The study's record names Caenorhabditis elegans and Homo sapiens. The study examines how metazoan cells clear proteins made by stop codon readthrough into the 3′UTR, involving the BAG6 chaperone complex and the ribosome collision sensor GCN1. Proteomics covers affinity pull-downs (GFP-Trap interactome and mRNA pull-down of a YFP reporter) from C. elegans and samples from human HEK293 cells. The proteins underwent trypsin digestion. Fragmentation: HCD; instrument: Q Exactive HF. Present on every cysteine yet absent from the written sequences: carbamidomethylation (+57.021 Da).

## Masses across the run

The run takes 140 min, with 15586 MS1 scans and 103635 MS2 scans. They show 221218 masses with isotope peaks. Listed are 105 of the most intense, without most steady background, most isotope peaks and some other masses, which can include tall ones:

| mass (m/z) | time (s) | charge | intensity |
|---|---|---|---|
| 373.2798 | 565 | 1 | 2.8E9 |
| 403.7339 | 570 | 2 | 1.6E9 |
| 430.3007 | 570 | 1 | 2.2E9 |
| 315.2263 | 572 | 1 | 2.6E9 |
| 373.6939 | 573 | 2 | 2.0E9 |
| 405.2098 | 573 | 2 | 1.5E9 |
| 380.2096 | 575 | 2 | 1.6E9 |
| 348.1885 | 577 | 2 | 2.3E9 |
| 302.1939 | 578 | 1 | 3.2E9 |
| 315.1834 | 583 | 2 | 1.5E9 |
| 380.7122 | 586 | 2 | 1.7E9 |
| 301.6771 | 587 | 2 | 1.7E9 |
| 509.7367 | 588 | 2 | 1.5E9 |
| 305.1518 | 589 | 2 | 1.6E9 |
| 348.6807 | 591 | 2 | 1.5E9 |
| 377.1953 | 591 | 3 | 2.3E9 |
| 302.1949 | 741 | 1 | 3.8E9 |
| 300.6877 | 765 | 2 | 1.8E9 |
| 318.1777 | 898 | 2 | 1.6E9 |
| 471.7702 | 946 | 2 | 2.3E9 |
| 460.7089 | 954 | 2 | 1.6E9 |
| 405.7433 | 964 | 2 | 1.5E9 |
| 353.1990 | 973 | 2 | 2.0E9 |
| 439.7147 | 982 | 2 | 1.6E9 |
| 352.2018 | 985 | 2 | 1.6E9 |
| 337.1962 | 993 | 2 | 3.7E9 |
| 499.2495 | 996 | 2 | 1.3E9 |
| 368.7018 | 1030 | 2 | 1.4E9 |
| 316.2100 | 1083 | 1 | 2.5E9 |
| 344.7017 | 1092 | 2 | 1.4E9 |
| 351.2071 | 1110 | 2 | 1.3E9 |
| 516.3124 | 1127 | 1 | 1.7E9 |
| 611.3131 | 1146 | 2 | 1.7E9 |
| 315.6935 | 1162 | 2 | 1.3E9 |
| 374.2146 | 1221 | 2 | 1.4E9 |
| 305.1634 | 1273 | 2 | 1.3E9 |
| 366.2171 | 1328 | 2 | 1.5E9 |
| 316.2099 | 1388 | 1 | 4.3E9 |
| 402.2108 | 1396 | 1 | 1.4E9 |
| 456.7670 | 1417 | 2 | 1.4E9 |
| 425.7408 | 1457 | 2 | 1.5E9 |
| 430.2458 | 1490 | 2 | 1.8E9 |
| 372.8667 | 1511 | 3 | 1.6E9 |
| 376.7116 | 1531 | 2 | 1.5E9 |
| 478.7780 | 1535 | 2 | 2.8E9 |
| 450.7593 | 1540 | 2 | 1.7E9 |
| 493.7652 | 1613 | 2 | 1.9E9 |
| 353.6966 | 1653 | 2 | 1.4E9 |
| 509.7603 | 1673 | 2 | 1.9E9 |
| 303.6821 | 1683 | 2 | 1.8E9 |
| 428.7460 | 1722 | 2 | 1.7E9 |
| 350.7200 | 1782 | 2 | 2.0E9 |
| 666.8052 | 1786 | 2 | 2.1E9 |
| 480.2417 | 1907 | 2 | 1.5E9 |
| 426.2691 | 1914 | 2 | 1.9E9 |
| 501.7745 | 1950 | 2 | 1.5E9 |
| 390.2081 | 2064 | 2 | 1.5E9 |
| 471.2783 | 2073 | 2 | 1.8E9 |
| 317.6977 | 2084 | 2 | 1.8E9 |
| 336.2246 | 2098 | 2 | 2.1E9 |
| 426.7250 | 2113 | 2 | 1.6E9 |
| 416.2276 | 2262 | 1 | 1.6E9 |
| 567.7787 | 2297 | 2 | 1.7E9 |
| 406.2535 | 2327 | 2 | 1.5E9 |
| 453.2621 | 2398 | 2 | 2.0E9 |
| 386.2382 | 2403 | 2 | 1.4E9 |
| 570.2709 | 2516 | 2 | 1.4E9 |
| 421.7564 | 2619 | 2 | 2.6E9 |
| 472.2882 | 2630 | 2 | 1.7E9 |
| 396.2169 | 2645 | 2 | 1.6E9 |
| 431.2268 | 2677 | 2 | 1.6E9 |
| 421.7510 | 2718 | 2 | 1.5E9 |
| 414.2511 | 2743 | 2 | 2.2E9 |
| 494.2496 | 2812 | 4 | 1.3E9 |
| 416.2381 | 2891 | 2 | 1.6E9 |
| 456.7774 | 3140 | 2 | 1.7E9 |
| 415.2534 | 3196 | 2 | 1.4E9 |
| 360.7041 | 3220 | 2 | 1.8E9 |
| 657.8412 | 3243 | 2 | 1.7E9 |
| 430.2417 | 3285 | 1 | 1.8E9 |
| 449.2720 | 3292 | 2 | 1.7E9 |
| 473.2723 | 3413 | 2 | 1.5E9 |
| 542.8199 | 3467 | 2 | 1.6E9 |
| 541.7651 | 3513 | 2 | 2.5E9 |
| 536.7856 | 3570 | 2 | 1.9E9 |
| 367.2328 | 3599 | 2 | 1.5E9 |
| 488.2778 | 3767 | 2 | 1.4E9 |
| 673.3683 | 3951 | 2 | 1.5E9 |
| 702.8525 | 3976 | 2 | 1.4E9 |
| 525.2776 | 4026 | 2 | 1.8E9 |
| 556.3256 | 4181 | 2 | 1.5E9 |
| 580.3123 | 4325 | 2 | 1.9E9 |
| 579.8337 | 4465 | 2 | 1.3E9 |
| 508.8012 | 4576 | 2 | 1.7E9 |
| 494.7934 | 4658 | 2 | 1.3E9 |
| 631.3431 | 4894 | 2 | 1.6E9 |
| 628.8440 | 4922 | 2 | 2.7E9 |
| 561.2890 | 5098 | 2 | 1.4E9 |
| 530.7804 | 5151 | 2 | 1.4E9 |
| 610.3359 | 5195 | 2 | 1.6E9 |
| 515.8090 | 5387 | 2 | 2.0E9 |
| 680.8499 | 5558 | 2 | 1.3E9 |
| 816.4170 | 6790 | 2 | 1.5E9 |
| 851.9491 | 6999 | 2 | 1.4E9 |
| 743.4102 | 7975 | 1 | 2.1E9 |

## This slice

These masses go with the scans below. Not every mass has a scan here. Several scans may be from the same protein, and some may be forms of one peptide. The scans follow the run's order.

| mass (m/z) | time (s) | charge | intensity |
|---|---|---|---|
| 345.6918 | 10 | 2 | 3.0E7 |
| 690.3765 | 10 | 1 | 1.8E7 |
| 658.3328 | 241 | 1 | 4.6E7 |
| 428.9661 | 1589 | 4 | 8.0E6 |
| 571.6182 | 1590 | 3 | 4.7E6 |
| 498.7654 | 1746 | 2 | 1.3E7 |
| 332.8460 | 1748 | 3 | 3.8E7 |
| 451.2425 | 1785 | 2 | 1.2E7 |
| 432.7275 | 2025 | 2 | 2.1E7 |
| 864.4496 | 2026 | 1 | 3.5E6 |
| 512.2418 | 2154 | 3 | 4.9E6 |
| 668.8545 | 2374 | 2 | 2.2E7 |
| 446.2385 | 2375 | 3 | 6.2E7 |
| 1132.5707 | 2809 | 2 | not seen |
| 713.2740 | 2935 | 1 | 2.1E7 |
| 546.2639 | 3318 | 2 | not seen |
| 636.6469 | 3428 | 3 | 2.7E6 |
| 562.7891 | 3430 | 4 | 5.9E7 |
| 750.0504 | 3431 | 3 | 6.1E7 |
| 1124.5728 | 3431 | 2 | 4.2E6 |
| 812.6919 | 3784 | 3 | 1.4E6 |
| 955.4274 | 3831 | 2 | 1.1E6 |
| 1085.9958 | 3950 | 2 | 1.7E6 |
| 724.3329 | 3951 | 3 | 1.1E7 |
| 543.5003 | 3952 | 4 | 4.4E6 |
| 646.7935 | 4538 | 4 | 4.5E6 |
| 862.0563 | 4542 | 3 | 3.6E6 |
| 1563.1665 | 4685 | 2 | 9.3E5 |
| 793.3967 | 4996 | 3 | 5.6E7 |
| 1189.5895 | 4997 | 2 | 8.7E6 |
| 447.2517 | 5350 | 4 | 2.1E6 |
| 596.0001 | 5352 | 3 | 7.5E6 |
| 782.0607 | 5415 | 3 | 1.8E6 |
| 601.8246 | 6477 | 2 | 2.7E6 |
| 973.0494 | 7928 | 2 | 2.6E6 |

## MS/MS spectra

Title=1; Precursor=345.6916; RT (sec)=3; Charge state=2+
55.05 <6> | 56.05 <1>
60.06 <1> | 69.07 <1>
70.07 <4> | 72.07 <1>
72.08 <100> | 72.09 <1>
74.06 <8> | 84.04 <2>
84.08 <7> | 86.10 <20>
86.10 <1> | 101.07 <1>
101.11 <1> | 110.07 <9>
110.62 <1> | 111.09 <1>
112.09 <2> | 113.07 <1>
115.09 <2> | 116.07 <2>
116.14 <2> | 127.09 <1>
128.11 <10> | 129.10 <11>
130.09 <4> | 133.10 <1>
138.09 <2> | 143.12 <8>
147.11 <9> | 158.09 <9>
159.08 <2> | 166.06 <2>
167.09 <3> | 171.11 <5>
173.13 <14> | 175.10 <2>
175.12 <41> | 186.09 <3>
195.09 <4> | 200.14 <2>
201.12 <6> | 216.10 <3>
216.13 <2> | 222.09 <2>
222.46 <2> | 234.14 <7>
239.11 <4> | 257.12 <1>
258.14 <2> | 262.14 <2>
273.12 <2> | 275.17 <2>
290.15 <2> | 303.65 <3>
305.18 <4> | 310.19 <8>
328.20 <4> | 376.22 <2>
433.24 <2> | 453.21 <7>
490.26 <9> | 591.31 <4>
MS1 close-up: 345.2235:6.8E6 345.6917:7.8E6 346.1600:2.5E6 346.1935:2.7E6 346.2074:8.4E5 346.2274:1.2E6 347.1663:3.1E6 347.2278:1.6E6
Marked peaks: {"y1 +K": 147.11, "y2 +S": 234.14, "y3 +A": 305.18, "y4 +A": 376.22, "y5 +G": 433.24, "y6 +G": 490.26, "y7 +T": 591.31, "b2 +VT": 201.12, "b3 +G": 258.14, "y1-H2O": 129.10, "y1-NH3": 130.09, "y2-H2O": 216.13, "a2": 173.13, "TG internal": 159.08, "GGA internal": 186.09, "TGG internal": 216.10, "GGAA internal": 257.12, "imm. V": 72.08, "imm. T": 74.06, "imm. K-NH3": 84.08, "imm. K": 101.11}
Sequence: VTGGAASK (high, 99%)

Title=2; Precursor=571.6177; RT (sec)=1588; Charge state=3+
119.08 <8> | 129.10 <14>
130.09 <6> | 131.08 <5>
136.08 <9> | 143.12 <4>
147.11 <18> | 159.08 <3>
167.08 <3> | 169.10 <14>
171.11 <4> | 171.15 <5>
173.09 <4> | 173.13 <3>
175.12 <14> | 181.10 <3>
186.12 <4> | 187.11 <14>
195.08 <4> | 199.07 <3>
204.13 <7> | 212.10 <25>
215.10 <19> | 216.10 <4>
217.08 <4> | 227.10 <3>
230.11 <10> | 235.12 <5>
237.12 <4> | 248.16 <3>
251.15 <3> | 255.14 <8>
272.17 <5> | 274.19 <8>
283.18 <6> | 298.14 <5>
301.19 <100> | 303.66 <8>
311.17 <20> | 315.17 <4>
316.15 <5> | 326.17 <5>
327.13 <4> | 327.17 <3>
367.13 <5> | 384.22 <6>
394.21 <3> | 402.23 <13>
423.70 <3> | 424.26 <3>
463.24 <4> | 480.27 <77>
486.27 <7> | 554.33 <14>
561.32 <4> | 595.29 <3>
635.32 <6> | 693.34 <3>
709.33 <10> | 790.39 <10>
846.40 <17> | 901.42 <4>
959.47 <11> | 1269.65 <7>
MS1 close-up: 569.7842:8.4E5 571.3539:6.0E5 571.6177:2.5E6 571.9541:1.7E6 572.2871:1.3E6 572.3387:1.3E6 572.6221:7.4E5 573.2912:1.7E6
Marked peaks: {"y1 +R": 175.12, "y4 +PHA": 480.27, "y5 +D": 595.29, "y6 +N": 709.33, "y7 +H": 846.40, "y7++": 423.70, "y8 +L": 959.47, "y11 +PNV": 1269.65, "y11++": 635.32, "b2 +VD": 215.10, "b3 +T": 316.15, "y4-NH3": 463.24, "b3-H2O": 298.14, "a2": 187.11, "PNV internal": 311.17, "NDP internal": 327.13, "TQP internal": 327.17, "HND internal": 367.13, "PNVL internal": 424.26}
Sequence: VDTQPNVLHNDPHAR (high, 99%)

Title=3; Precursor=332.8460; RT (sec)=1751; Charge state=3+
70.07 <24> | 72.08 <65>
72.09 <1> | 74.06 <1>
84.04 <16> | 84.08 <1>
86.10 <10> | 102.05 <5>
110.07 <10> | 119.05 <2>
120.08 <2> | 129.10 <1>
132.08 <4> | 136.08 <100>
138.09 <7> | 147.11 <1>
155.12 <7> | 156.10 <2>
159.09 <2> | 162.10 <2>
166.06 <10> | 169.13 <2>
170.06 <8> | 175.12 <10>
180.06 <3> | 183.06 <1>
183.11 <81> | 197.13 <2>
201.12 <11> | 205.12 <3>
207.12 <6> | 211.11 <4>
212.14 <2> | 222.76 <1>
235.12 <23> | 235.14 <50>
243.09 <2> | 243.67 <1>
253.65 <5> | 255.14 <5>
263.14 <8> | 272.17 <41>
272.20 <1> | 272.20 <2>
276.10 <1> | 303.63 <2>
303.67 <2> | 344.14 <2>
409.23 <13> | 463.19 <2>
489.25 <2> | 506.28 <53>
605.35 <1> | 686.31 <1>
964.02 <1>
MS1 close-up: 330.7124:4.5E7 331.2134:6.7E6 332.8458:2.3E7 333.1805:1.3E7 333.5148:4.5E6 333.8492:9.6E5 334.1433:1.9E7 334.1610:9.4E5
Marked peaks: {"y1 +R": 175.12, "y2 +P": 272.17, "y3 +H": 409.23, "y3++": 205.12, "y4 +P": 506.28, "y4++": 253.65, "y5 +V": 605.35, "y2-NH3": 255.14, "y4-NH3": 489.25, "b2-H2O": 211.11, "a1": 102.05, "a2": 201.12, "VP-CO internal": 169.13, "VP internal": 197.13, "PH-CO internal": 207.12, "PH internal": 235.12, "VY-CO internal": 235.14, "VY internal": 263.14, "imm. P": 70.07, "imm. V": 72.08, "imm. E-H2O": 84.04, "imm. H": 110.07, "imm. Y": 136.08}
Sequence: EVYVPHPR (high, 99%)

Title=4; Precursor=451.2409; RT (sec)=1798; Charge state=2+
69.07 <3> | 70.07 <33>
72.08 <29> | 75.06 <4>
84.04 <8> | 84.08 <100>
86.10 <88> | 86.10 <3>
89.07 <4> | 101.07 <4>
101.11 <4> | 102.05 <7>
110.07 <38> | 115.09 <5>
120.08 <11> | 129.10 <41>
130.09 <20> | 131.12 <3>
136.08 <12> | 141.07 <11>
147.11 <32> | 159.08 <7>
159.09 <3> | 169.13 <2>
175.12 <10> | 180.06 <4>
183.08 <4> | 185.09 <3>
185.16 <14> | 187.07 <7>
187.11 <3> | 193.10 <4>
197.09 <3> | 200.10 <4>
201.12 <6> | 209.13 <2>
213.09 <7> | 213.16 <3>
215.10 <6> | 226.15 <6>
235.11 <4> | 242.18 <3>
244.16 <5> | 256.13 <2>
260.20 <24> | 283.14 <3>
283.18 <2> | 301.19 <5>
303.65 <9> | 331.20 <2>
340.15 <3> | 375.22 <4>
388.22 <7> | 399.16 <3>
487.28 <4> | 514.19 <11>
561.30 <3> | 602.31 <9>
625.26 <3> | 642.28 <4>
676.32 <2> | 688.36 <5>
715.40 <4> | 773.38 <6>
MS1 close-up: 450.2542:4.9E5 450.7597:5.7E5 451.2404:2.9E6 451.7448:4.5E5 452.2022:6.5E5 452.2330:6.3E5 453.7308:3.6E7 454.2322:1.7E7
Marked peaks: {"y1 +K": 147.11, "y2 +L": 260.20, "y3 +D": 375.22, "y4 +W": 561.30, "y5 +D": 676.32, "y6 +P": 773.38, "b2 +KP": 226.15, "b5 +DWD": 642.28, "y1-H2O": 129.10, "y1-NH3": 130.09, "y2-H2O": 242.18, "b2-NH3": 209.13, "b5-NH3": 625.26, "a1": 101.11, "PDW internal": 399.16, "PDWD internal": 514.19, "imm. P": 70.07, "imm. K-NH3": 84.08, "imm. L/I": 86.10, "imm. W": 159.09}
Sequence: KPDWDLK (high, 99%)

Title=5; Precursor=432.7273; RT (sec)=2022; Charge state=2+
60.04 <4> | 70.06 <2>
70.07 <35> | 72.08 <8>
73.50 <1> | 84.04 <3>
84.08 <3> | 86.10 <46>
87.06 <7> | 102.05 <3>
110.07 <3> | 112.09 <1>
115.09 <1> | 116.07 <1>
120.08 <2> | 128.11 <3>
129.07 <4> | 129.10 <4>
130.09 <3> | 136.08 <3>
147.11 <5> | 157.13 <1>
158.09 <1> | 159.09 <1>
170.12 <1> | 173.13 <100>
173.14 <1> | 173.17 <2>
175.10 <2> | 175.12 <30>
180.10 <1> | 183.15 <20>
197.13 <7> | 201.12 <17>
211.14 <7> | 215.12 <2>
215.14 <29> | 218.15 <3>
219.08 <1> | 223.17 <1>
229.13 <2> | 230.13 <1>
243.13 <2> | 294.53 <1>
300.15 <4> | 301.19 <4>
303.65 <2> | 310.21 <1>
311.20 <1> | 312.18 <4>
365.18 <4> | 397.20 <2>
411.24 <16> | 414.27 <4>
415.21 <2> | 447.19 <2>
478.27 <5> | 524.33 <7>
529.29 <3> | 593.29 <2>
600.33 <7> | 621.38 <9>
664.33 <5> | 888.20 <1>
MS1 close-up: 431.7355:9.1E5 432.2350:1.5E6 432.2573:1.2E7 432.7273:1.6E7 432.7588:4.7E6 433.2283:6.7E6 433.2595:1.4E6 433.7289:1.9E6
Marked peaks: {"y1 +K": 147.11, "y2 +A": 218.15, "y4 +M[+15.9949]L": 478.27, "y5 +D": 593.29, "y6 +A": 664.33, "b2 +IS": 201.12, "y1-H2O": 129.10, "y1-NH3": 130.09, "y4-CH4SO": 414.27, "y5-CH4SO": 529.29, "y6-CH4SO": 600.33, "a2": 173.13, "ADM[+15.9949]L internal": 447.19, "imm. S": 60.04, "imm. K-NH3": 84.08, "imm. L/I": 86.10}
Sequence: ISADM[+15.9949]LAK (high, 99%)

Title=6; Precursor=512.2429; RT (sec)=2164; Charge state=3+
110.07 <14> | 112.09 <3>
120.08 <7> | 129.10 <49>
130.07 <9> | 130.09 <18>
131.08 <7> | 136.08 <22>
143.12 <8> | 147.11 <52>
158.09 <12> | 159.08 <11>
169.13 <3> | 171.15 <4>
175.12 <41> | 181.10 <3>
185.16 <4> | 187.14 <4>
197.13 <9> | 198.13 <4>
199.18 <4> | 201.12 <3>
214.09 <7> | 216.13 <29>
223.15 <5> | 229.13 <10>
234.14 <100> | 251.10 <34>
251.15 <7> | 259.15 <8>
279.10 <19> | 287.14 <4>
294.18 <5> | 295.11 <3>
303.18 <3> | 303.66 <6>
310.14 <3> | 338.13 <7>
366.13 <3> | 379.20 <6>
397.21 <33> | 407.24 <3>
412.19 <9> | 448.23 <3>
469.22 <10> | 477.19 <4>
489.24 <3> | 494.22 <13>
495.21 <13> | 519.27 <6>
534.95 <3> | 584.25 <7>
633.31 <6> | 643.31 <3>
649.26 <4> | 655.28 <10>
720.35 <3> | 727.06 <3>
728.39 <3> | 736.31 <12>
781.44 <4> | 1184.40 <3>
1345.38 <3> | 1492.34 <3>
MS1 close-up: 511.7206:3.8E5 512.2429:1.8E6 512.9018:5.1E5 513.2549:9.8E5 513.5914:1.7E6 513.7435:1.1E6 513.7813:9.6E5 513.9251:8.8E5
Marked peaks: none
Sequence: no reliable match

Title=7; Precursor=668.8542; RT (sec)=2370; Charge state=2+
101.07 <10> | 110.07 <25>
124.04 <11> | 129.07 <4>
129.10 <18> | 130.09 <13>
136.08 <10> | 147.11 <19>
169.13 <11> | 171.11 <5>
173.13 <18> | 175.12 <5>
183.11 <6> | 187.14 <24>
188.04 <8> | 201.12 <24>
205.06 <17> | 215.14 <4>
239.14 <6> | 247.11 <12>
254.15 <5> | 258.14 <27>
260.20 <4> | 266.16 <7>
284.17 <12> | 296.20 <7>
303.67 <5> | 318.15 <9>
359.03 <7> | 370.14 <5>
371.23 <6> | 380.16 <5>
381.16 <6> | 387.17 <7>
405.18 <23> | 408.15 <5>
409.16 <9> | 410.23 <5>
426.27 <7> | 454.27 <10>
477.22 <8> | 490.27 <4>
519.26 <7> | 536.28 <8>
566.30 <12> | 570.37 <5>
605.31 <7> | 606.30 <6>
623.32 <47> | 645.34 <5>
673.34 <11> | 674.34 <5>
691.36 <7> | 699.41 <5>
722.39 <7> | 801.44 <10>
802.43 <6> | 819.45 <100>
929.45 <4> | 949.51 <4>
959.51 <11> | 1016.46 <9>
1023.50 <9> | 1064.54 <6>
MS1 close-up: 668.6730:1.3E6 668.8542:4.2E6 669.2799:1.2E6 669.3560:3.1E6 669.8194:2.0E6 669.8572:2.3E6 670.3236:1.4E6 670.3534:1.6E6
Marked peaks: {"y1 +K": 147.11, "y2 +H": 284.17, "y5 +PNA": 566.30, "y6 +G": 623.32, "y7 +V": 722.39, "y8 +P": 819.45, "y8++": 410.23, "y10 +GM[+15.9949]": 1023.50, "b2 +IS": 201.12, "b4 +LG": 371.23, "y1-H2O": 129.10, "y1-NH3": 130.09, "y2-H2O": 266.16, "y6-NH3": 606.30, "y10-CH4SO": 959.51, "b2-H2O": 183.11, "b3-H2O": 296.20, "b5-CH4SO": 454.27, "a2": 173.13, "LG internal": 171.11, "GM[+15.9949] internal": 205.06, "PVG internal": 254.15, "SLG internal": 258.14, "LGM[+15.9949] internal": 318.15, "SLGM[+15.9949] internal": 405.18, "PVGPNA internal": 536.28, "imm. H": 110.07}
Sequence: ISLGM[+15.9949]PVGPNAHK (high, 99%)

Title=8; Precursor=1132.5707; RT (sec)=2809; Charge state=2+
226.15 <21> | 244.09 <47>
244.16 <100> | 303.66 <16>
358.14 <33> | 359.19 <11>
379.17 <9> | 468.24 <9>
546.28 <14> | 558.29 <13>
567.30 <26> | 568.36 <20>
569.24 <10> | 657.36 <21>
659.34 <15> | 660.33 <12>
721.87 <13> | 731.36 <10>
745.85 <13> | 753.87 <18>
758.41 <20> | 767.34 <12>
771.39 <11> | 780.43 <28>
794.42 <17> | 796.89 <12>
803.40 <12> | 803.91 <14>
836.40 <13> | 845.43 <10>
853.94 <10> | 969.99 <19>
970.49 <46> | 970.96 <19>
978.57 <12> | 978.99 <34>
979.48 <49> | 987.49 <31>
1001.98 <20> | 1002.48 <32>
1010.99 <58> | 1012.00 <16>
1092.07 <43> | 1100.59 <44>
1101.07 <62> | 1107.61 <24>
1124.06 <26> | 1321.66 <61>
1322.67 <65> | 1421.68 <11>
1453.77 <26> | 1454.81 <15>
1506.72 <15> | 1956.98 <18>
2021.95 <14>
Marked peaks: {"y2 +PK": 244.16, "y3 +D": 359.19, "y5 +AQ": 558.29, "y6 +T": 659.34, "y7 +V": 758.41, "y18++": 1012.00, "b5": 568.36, "b7 +PD": 780.43, "b9 +VV": 978.57, "b10 +E": 1107.61, "b13 +M[+15.9949]HD": 1506.72, "b13++": 753.87, "b14++ +V": 803.40, "b15++ +T": 853.94, "b18++ +AQD": 1010.99, "y2-H2O": 226.15, "b15-NH3++": 845.43, "b18-CH4SO": 1956.98, "b18-H2O++": 1001.98, "b18-NH3++": 1002.48, "prec-NH3++": 1124.06}
Sequence: QLVARPDVVEM[+15.9949]HDVTAQDPK (high, 99%)

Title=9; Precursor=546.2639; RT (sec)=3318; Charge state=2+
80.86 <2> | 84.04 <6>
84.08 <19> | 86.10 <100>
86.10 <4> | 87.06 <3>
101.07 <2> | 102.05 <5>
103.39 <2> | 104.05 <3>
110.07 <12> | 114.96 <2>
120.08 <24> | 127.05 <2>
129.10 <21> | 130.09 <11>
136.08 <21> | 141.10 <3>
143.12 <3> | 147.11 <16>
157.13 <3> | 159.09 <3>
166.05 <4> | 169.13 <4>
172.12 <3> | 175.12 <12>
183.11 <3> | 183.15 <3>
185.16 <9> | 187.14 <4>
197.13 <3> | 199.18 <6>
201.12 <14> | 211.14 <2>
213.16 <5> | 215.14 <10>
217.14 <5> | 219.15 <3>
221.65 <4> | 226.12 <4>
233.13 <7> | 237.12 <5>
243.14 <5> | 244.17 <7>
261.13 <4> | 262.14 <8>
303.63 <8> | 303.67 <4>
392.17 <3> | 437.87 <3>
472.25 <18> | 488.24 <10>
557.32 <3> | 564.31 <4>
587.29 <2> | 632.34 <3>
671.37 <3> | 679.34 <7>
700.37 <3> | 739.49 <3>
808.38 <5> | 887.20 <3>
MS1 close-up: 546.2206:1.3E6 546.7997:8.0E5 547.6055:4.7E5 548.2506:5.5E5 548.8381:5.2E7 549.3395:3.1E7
Marked peaks: {"y1 +R": 175.12, "y4 +PAE": 472.25, "y5 +D": 587.29, "y6 +L": 700.37, "b2 +M[+15.9949]L": 261.13, "b3 +M": 392.17, "b2-CH4SO": 197.13, "a2": 233.13, "imm. E-H2O": 84.04, "imm. L/I": 86.10, "imm. E": 102.05, "imm. M": 104.05}
Sequence: M[+15.9949]LMLDPAER (fairly high, 90%); else MLM[+15.9949]LDPAER (very low, 5%)

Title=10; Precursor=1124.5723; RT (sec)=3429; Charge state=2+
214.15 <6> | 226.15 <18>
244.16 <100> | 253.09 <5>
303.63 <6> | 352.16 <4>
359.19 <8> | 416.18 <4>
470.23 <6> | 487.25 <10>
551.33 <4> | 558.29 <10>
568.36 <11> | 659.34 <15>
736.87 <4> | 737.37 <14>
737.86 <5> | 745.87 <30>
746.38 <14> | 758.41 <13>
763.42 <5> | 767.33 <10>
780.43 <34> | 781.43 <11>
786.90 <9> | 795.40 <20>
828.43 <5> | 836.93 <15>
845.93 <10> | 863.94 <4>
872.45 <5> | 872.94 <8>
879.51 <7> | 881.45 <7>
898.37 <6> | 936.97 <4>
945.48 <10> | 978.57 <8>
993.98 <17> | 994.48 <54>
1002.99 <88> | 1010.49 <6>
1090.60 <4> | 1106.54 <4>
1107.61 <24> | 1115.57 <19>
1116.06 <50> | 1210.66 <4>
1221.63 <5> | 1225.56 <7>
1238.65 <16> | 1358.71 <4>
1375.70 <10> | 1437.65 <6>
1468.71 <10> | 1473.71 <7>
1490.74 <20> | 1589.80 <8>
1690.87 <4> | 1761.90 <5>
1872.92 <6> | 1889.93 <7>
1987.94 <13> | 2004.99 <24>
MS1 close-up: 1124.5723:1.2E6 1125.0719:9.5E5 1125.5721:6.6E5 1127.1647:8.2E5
Relative to scan 8, the neutral mass is about 16.00 Da lighter. Recurring here: scan 8's b7, b9, b10, y2, y3, y5, y6 and y7. Moved by the same mass, divided by the ion's charge: scan 8's b13 to 1490.74, b13++ to 745.87, b14++ to 795.40, b15++ to 845.93, b18++ to 1002.99.
Marked peaks: {"y2 +PK": 244.16, "y3 +D": 359.19, "y4 +Q": 487.25, "y5 +A": 558.29, "y6 +T": 659.34, "y7 +V": 758.41, "y9 +HD": 1010.49, "y13": 1468.71, "b5": 568.36, "b7 +PD": 780.43, "b8 +V": 879.51, "b9 +V": 978.57, "b10 +E": 1107.61, "b11 +M": 1238.65, "b12 +H": 1375.70, "b13 +D": 1490.74, "b13++": 745.87, "b14 +V": 1589.80, "b14++": 795.40, "b15 +T": 1690.87, "b15++": 845.93, "b16 +A": 1761.90, "b16++": 881.45, "b17 +Q": 1889.93, "b17++": 945.48, "b18 +D": 2004.99, "b18++": 1002.99, "y2-H2O": 226.15, "y4-NH3": 470.23, "b5-NH3": 551.33, "b7-NH3": 763.42, "b10-NH3": 1090.60, "b11-NH3": 1221.63, "b13-NH3": 1473.71, "b13-H2O++": 736.87, "b13-NH3++": 737.37, "b14-NH3++": 786.90, "b15-H2O++": 836.93, "b16-H2O++": 872.45, "b16-NH3++": 872.94, "b17-NH3": 1872.92, "b17-NH3++": 936.97, "b18-NH3": 1987.94, "b18-H2O++": 993.98, "b18-NH3++": 994.48, "a2": 214.15, "a11": 1210.66, "prec-H2O++": 1115.57, "prec-NH3++": 1116.06, "HD internal": 253.09, "HDV internal": 352.16, "TAQD internal": 416.18}
Sequence: QLVARPDVVEMHDVTAQDPK (high, 99%)

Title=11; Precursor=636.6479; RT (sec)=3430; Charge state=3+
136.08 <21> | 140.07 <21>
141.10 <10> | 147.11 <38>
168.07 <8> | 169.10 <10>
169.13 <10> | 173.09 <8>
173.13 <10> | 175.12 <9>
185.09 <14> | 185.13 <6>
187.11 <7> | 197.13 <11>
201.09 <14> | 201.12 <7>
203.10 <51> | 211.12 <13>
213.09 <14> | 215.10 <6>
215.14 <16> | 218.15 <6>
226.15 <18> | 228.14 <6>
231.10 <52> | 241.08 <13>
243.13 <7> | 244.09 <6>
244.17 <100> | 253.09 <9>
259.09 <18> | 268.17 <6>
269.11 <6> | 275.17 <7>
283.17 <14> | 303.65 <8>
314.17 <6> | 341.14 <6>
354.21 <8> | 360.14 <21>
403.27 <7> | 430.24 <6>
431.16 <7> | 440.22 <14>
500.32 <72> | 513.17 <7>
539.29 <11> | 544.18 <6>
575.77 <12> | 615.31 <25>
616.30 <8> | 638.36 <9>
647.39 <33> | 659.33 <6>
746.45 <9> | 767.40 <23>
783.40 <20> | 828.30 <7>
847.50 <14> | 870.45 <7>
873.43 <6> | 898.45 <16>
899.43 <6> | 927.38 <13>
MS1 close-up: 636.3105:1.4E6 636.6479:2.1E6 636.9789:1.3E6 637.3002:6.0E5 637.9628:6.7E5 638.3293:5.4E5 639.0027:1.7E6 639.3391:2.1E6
Compared with scan 10, the neutral mass is about 340.21 Da lighter. Recurring here: scan 10's y2 and y6. Shifted by that mass: that scan's b5 to 228.14 (b2 here), b7 to 440.22 (b4 here), b8 to 539.29 (b5 here), b9 to 638.36 (b6 here), b10 to 767.40 (b7 here).
Marked peaks: {"y1 +K": 147.11, "y2 +P": 244.17, "y6": 659.33, "y8 +DV": 873.43, "b2 +AR": 228.14, "b4 +PD": 440.22, "b5 +V": 539.29, "b6 +V": 638.36, "b7 +E": 767.40, "b8 +M": 898.45, "b10++ +HD": 575.77, "y2-H2O": 226.15, "b2-NH3": 211.12, "b11-H2O++": 616.30, "a8": 870.45, "DVV internal": 314.17, "QDP internal": 341.14, "EMHD internal": 513.17}
Sequence: ARPDVVEMHDVTAQDPK (high, 99%)

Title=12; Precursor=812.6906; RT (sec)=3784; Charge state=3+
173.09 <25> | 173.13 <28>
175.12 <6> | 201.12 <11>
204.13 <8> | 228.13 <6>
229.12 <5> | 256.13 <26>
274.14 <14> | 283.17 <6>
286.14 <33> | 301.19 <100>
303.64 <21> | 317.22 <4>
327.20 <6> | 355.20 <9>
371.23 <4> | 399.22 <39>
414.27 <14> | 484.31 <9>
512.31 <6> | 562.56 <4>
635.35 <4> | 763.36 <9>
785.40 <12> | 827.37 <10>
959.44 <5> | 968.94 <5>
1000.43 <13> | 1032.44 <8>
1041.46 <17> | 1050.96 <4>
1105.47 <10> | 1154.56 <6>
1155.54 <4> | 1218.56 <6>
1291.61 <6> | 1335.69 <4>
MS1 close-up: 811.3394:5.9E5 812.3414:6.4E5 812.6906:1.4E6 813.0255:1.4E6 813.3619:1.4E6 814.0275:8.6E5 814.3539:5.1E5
Marked peaks: {"y1 +R": 175.12, "y7": 827.37, "y9 +YD": 1105.47, "y10 +I": 1218.56, "y19++": 1032.44, "b2 +TA": 173.09, "b3 +T": 274.14, "y11-CH4SO": 1291.61, "y19-CH4SO++": 1000.43, "b3-H2O": 256.13, "b4-H2O": 355.20}
Sequence: TATVGGAM[+15.9949]MGSTHIYDM[+15.9949]STVMSR (very low, 30%); else TATVGGAMM[+15.9949]GSTHIYDM[+15.9949]STVMSR (very low, 30%); else TATVGGAM[+15.9949]MGSTHIYDMSTVM[+15.9949]SR (very low, 15%); else TATVGGAMM[+15.9949]GSTHIYDMSTVM[+15.9949]SR (very low, 15%)

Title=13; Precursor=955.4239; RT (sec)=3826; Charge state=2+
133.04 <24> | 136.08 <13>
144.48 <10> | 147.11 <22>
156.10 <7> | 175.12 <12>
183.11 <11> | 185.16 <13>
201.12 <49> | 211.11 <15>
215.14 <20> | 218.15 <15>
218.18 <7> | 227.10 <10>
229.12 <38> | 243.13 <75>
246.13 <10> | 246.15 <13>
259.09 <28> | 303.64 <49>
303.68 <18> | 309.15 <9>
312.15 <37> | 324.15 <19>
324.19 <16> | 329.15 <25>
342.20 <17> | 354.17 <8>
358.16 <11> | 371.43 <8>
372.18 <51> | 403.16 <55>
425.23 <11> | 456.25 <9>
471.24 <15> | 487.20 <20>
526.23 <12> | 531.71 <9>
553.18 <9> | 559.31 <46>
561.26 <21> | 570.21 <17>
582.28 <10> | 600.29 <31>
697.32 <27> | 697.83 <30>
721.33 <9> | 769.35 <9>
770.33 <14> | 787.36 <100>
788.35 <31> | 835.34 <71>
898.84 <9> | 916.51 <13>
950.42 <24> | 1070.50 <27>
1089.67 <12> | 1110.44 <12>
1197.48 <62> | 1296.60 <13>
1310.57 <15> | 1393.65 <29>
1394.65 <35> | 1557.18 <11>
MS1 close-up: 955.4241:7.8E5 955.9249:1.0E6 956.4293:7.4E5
Marked peaks: {"y1 +K": 147.11, "y2 +A": 218.15, "y5 +NND": 561.26, "y7 +PE": 787.36, "y8 +Y": 950.42, "y9 +C": 1110.44, "y10 +S": 1197.48, "y11 +I": 1310.57, "b2 +EV": 229.12, "b3 +L": 342.20, "b4 +E": 471.24, "b5 +E": 600.29, "y7-H2O": 769.35, "y7-NH3": 770.33, "b2-H2O": 211.11, "b3-H2O": 324.19, "b5-H2O": 582.28, "a2": 201.12, "LEE-H2O internal": 354.17, "LEE internal": 372.18, "PENND internal": 570.21, "imm. C(cam)": 133.04, "imm. Y": 136.08}
Sequence: EVLEEISCYPENNDAK (high, 99%)

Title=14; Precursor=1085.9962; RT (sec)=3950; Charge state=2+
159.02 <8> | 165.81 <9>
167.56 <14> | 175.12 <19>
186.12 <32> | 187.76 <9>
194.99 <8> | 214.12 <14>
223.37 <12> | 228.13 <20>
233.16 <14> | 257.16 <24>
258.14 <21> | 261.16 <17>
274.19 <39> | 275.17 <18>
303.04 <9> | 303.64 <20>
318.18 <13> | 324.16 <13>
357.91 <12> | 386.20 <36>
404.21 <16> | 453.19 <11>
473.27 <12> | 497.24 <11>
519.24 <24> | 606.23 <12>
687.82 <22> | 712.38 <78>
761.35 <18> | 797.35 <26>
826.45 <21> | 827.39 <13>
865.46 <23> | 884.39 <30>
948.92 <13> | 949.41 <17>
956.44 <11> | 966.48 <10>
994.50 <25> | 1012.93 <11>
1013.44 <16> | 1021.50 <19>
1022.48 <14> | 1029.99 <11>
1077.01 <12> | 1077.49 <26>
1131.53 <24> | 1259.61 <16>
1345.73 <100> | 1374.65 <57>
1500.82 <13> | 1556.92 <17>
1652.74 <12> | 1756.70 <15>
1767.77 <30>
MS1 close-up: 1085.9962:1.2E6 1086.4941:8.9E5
Marked peaks: {"y2 +QK": 275.17, "y3 +E": 404.21, "y4 +D": 519.24, "y6 +FM": 797.35, "b2 +FL": 261.16, "b3 +G": 318.18, "b7": 865.46, "b8 +E": 994.50, "b10 +HQ": 1259.61, "b11 +D": 1374.65, "b11++": 687.82, "b12++ +F": 761.35, "b13 +M": 1652.74, "b14 +D": 1767.77, "b14++": 884.39, "b15++ +E": 948.92, "b16++ +Q": 1012.93, "y2-H2O": 257.16, "y2-NH3": 258.14, "y3-H2O": 386.20, "a2": 233.16, "prec-H2O++": 1077.01, "prec-NH3++": 1077.49}
Sequence: FLGLYRDEHQDFMDEQK (high, 99%)

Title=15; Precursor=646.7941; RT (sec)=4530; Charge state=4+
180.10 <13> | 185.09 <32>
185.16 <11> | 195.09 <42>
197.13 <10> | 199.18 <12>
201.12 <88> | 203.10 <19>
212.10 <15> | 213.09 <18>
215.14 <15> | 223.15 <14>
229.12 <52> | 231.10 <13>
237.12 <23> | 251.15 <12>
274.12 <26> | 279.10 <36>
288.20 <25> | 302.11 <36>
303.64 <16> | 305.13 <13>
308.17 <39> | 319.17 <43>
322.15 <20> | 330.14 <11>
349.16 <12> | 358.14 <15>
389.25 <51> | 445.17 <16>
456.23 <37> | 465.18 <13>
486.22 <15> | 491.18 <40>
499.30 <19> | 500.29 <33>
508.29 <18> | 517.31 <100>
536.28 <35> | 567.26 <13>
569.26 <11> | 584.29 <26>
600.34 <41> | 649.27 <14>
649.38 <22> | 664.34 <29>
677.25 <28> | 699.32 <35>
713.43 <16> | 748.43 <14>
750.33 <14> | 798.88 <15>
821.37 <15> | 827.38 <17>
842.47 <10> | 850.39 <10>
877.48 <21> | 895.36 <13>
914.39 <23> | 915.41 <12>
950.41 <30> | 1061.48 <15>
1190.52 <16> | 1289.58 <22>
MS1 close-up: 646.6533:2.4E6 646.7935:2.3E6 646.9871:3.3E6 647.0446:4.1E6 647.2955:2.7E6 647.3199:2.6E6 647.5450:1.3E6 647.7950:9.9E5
Marked peaks: {"y2 +LR": 288.20, "y3 +T": 389.25, "y4 +Q": 517.31, "y5 +M[+15.9949]": 664.34, "b2 +ET": 231.10, "y4-H2O": 499.30, "y4-NH3": 500.29, "y5-CH4SO": 600.34, "y6-CH4SO": 713.43, "y7-CH4SO": 842.47, "b2-H2O": 213.09, "b4-H2O": 491.18, "b5-H2O": 677.25, "b14-H2O++": 895.36, "a2": 203.10, "PNH internal": 349.16, "YDW internal": 465.18, "PNHH internal": 486.22, "PNHHTY internal": 750.33}
Sequence: ETYDWYPNHHTYAELM[+15.9949]QTLR (fairly high, 90%)

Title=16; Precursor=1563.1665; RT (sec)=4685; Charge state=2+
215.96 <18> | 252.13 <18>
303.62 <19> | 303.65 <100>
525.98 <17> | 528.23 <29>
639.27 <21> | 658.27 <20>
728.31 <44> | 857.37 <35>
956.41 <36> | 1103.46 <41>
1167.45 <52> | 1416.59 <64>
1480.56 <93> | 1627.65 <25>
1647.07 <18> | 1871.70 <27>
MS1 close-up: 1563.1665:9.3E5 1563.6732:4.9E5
Marked peaks: {"y10": 1167.45, "y13 +PTD": 1480.56, "y14 +F": 1627.65, "y16 +DE": 1871.70, "y5-H2O": 658.27, "y10-CH4SO": 1103.46, "y13-CH4SO": 1416.59, "PATEE internal": 528.23}
Sequence: VVVPATEEEAEVDEFPTDGEM[+15.9949]SAQEEDR with an M+1 precursor (low, 60%); else something else (low, 40%)

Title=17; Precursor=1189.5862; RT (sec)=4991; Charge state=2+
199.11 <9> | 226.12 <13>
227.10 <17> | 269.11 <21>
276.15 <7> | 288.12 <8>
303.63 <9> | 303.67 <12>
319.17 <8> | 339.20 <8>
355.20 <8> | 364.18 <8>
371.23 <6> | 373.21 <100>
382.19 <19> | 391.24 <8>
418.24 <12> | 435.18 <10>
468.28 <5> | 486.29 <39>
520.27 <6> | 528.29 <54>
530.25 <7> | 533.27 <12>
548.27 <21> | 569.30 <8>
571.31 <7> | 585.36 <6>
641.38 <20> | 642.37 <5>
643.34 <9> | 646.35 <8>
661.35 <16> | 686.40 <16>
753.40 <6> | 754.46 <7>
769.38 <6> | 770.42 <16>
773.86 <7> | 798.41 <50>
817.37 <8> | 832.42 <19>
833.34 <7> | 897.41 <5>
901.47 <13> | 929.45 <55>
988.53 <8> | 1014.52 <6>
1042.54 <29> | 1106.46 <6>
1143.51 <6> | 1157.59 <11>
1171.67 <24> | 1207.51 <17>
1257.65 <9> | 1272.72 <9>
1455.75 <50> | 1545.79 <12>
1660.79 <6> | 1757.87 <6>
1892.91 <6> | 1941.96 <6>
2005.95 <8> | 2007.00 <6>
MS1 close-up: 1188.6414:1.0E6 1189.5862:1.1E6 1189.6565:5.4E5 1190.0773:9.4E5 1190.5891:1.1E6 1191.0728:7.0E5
Marked peaks: {"y2 +EK": 276.15, "y3 +P": 373.21, "y4 +L": 486.29, "y5 +V": 585.36, "y6 +T": 686.40, "y10": 1171.67, "y11 +T": 1272.72, "b3 +KIE": 371.23, "b5 +EA": 571.31, "b10": 1106.46, "b11 +T": 1207.51, "b16++": 897.41, "b17 +V": 1892.91, "b18 +L": 2005.95, "y3-H2O": 355.20, "y4-H2O": 468.28, "b11-CH4SO": 1143.51, "prec-CH4SO++": 1157.59}
Sequence: KIEEAM[+15.9949]DGSETPQLFTVLPEK (high, 99%)

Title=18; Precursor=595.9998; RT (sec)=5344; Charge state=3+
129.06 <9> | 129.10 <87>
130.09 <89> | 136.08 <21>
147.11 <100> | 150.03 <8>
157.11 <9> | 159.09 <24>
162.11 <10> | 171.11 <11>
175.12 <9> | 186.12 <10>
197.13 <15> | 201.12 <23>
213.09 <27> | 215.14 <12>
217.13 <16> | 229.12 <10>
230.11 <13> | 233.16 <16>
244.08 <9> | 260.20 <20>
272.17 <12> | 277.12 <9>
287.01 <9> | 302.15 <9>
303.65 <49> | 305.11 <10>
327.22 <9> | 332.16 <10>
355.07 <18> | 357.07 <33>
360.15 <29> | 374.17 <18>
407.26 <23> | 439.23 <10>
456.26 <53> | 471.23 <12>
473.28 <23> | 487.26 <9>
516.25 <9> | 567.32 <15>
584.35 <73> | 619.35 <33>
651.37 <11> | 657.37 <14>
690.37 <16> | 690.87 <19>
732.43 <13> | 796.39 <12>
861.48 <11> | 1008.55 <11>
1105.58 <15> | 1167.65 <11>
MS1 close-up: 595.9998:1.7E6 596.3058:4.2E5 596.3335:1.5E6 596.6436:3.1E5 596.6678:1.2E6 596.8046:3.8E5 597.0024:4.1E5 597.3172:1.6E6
Marked peaks: {"y1 +K": 147.11, "y2 +I": 260.20, "y3 +F": 407.26, "y5 +PD": 619.35, "y6 +L": 732.43, "y7 +E": 861.48, "y8 +F": 1008.55, "y9 +P": 1105.58, "b3 +RGI": 327.22, "b4 +E": 456.26, "b5 +K": 584.35, "b10": 1167.65, "b12++ +PD": 690.37, "y1-H2O": 129.10, "y1-NH3": 130.09, "y11-NH3++": 657.37, "b4-NH3": 439.23, "b5-NH3": 567.32, "GI internal": 171.11, "PD internal": 213.09, "FE internal": 277.12, "PDF internal": 360.15, "PFE internal": 374.17, "PPFE internal": 471.23, "PFEL internal": 487.26}
Sequence: RGIEKPPFELPDFIK (high, 99%)

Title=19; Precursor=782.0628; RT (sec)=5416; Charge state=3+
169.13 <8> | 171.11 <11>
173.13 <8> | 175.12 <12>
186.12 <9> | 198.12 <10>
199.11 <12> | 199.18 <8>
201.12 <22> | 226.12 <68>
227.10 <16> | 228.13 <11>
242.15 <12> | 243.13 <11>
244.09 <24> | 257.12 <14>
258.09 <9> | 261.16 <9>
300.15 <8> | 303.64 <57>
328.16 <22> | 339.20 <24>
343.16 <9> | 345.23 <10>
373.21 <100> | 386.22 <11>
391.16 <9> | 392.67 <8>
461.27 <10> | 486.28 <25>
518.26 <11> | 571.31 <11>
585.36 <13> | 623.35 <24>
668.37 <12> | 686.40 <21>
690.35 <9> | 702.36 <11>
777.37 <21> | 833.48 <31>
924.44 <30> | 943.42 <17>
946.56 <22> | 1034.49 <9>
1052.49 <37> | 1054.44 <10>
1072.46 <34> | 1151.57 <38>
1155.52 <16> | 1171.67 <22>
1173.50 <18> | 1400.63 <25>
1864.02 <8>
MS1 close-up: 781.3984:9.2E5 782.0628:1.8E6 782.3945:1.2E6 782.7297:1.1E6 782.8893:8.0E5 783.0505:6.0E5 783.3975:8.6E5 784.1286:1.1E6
Relative to scan 17, this peptide measures about 33.99 Da lighter. The peaks in common include scan 17's b5, y3, y4, y5, y6 and y10. Moved by the same mass: that scan's b10 to 1072.46, b11 to 1173.50.
Marked peaks: {"y3 +PEK": 373.21, "y4 +L": 486.28, "y5 +V": 585.36, "y6 +T": 686.40, "y7 +F": 833.48, "y8 +L": 946.56, "y10 +PQ": 1171.67, "b5": 571.31, "b6 +M": 702.36, "b9 +D[-18.0106]GS": 943.42, "b10 +E": 1072.46, "b11 +T": 1173.50, "b6-NH3++": 343.16, "b10-H2O": 1054.44, "b11-H2O": 1155.52, "PQL internal": 339.20}
Sequence: KIEEAMD[-18.0106]GSETPQLFTVLPEK (medium, 65%); else KIEEAMDGS[-18.0106]ETPQLFTVLPEK (very low, 15%); else something else (very low, 20%)

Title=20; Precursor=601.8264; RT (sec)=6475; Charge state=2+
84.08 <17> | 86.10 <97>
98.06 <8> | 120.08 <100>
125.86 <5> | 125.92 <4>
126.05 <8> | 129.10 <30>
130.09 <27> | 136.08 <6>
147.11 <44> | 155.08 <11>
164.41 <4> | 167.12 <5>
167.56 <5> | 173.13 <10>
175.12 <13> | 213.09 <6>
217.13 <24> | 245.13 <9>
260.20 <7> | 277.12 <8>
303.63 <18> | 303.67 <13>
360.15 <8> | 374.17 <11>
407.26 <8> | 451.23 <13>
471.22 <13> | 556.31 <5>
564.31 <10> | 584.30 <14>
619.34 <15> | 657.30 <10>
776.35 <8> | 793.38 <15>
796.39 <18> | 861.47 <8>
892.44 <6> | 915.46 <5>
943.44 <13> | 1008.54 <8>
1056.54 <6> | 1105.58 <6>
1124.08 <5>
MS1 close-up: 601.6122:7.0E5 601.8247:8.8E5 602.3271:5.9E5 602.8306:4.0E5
Against scan 18, the neutral mass is about 583.34 Da lighter. Shared peaks include that scan's y1, y2, y3, y5, y7, y8 and y9. Shifted by that mass: scan 18's b10 to 584.30 (b5 here).
Marked peaks: {"y1 +K": 147.11, "y2 +I": 260.20, "y3 +F": 407.26, "y5 +PD": 619.34, "y7 +EL": 861.47, "y8 +F": 1008.54, "y9 +P": 1105.58, "b4": 471.22, "b5 +L": 584.30, "b7 +PD": 796.39, "b8 +F": 943.44, "b9 +I": 1056.54, "y1-H2O": 129.10, "y1-NH3": 130.09, "a2": 167.12, "a5": 556.31, "a8": 915.46, "PD internal": 213.09, "PF-CO internal": 217.13, "PF internal": 245.13, "FE internal": 277.12, "PDF internal": 360.15, "PFE internal": 374.17, "imm. K-NH3": 84.08, "imm. L/I": 86.10, "imm. F": 120.08}
Sequence: PPFELPDFIK (high, 99%)

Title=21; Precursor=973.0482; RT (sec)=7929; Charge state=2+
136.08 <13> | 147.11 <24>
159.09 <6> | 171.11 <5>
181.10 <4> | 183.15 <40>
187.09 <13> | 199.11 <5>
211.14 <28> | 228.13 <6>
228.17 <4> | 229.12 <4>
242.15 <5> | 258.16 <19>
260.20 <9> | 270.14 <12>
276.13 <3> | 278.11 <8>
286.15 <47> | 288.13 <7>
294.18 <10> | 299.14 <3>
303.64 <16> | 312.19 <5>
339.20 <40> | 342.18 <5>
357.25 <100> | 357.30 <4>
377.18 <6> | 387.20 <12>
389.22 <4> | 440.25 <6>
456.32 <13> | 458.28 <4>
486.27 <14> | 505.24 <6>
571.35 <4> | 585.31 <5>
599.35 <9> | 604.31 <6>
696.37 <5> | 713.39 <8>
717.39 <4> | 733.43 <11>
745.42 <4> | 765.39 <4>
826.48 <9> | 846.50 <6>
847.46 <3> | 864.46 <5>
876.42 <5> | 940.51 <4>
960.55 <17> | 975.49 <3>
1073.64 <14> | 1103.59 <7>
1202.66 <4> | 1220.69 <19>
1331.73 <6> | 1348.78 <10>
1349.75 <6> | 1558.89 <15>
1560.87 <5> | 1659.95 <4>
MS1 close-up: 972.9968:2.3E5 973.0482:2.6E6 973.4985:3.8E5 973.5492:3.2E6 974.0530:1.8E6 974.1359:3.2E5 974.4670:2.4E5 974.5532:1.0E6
Marked peaks: {"y1 +K": 147.11, "y2 +L": 260.20, "y3 +P": 357.25, "y4 +V": 456.32, "y6 +NY": 733.43, "y7 +I": 846.50, "y8 +N": 960.55, "y9 +I": 1073.64, "y10 +F": 1220.69, "y11 +Q": 1348.78, "y13 +PL": 1558.89, "y14 +T": 1659.95, "b2 +VW": 286.15, "b3 +T": 387.20, "y11-NH3": 1331.73, "a2": 258.16, "TP-CO internal": 171.11, "TP-H2O internal": 181.10, "PL-CO internal": 183.15, "TP internal": 199.11, "PL internal": 211.14, "IN internal": 228.13, "LQ internal": 242.15, "QF internal": 276.13, "NY internal": 278.11, "WT internal": 288.13, "TPL-H2O internal": 294.18, "TPL internal": 312.19, "PLQ internal": 339.20, "NIN internal": 342.18, "NYV internal": 377.18, "LQF internal": 389.22, "TPLQ internal": 440.25, "PLQF internal": 486.27, "NINY internal": 505.24, "imm. Y": 136.08, "imm. W": 159.09}
Sequence: VWTPLQFININYVPLK (high, 99%)

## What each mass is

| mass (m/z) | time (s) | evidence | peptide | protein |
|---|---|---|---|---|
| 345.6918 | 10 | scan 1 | VTGGAASK | RPL35 (or a close relative) |
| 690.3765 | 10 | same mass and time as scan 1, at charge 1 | VTGGAASK | RPL35 (or a close relative) |
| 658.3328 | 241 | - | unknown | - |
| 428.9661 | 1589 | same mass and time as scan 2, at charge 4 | VDTQPNVLHNDPHAR | C1GALT1 |
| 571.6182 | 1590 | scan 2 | VDTQPNVLHNDPHAR | C1GALT1 |
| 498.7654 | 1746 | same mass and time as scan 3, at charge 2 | EVYVPHPR | MRPL27 |
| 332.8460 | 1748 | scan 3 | EVYVPHPR | MRPL27 |
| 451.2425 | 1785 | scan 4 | KPDWDLK | CCDC12 |
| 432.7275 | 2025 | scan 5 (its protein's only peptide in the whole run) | ISADM[+15.9949]LAK | sams-4 (rests on one peptide) |
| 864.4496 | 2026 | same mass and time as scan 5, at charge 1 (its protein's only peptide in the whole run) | ISADM[+15.9949]LAK | sams-4 (rests on one peptide) |
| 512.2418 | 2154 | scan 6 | unknown | - |
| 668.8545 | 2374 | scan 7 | ISLGM[+15.9949]PVGPNAHK | SF3B2 |
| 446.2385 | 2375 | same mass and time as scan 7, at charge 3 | ISLGM[+15.9949]PVGPNAHK | SF3B2 |
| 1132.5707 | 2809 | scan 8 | QLVARPDVVEM[+15.9949]HDVTAQDPK | SF3B2 |
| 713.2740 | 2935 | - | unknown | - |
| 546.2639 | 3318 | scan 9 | M[+15.9949]LMLDPAER (site uncertain) | CASK |
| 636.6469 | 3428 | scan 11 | ARPDVVEMHDVTAQDPK | SF3B2 |
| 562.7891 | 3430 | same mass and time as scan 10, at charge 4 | QLVARPDVVEMHDVTAQDPK | SF3B2 |
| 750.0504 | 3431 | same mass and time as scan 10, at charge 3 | QLVARPDVVEMHDVTAQDPK | SF3B2 |
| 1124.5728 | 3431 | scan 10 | QLVARPDVVEMHDVTAQDPK | SF3B2 |
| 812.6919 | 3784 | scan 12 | TATVGGAM[+15.9949]MGSTHIYDM[+15.9949]STVMSR (site uncertain) | SF3B2 |
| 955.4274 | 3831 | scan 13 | EVLEEISCYPENNDAK | CASK |
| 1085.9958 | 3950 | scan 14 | FLGLYRDEHQDFMDEQK | MRPS33 |
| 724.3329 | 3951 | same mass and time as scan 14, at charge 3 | FLGLYRDEHQDFMDEQK | MRPS33 |
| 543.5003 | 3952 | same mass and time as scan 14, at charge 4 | FLGLYRDEHQDFMDEQK | MRPS33 |
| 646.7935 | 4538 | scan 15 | ETYDWYPNHHTYAELM[+15.9949]QTLR | MRPS33 |
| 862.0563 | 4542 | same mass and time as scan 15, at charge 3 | ETYDWYPNHHTYAELM[+15.9949]QTLR | MRPS33 |
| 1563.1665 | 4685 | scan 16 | VVVPATEEEAEVDEFPTDGEM[+15.9949]SAQEEDR with an M+1 precursor (uncertain) | PES1, if the peptide is right |
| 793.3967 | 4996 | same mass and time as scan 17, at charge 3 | KIEEAM[+15.9949]DGSETPQLFTVLPEK | SF3B2 |
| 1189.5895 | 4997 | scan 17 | KIEEAM[+15.9949]DGSETPQLFTVLPEK | SF3B2 |
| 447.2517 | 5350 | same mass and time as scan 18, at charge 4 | RGIEKPPFELPDFIK | SF3B2 |
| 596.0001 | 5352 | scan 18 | RGIEKPPFELPDFIK | SF3B2 |
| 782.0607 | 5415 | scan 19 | KIEEAMD[-18.0106]GSETPQLFTVLPEK (uncertain) | SF3B2, if the peptide is right |
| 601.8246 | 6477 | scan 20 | PPFELPDFIK | SF3B2 |
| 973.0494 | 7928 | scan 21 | VWTPLQFININYVPLK | PXMP2 |

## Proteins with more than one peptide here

- Scans 7, 8, 10, 11, 12, 17, 18 and 20: 7 peptides of Splicing factor 3B subunit 2 (SF3B2, Q13435, Homo sapiens). These scans cover residues 467-486, 515-529, 615-627, 770-790 and 792-814 of its 895 residues. Scan 19 may belong here too.
- Scans 9 and 13: 2 peptides of Peripheral plasma membrane protein CASK (CASK, O14936, Homo sapiens). These scans cover residues 256-264 and 411-426 of its 926 residues.
- Scans 14 and 15: 2 peptides of Small ribosomal subunit protein mS33 (MRPS33, Q9Y291, Homo sapiens). These scans cover residues 47-83 of its 106 residues.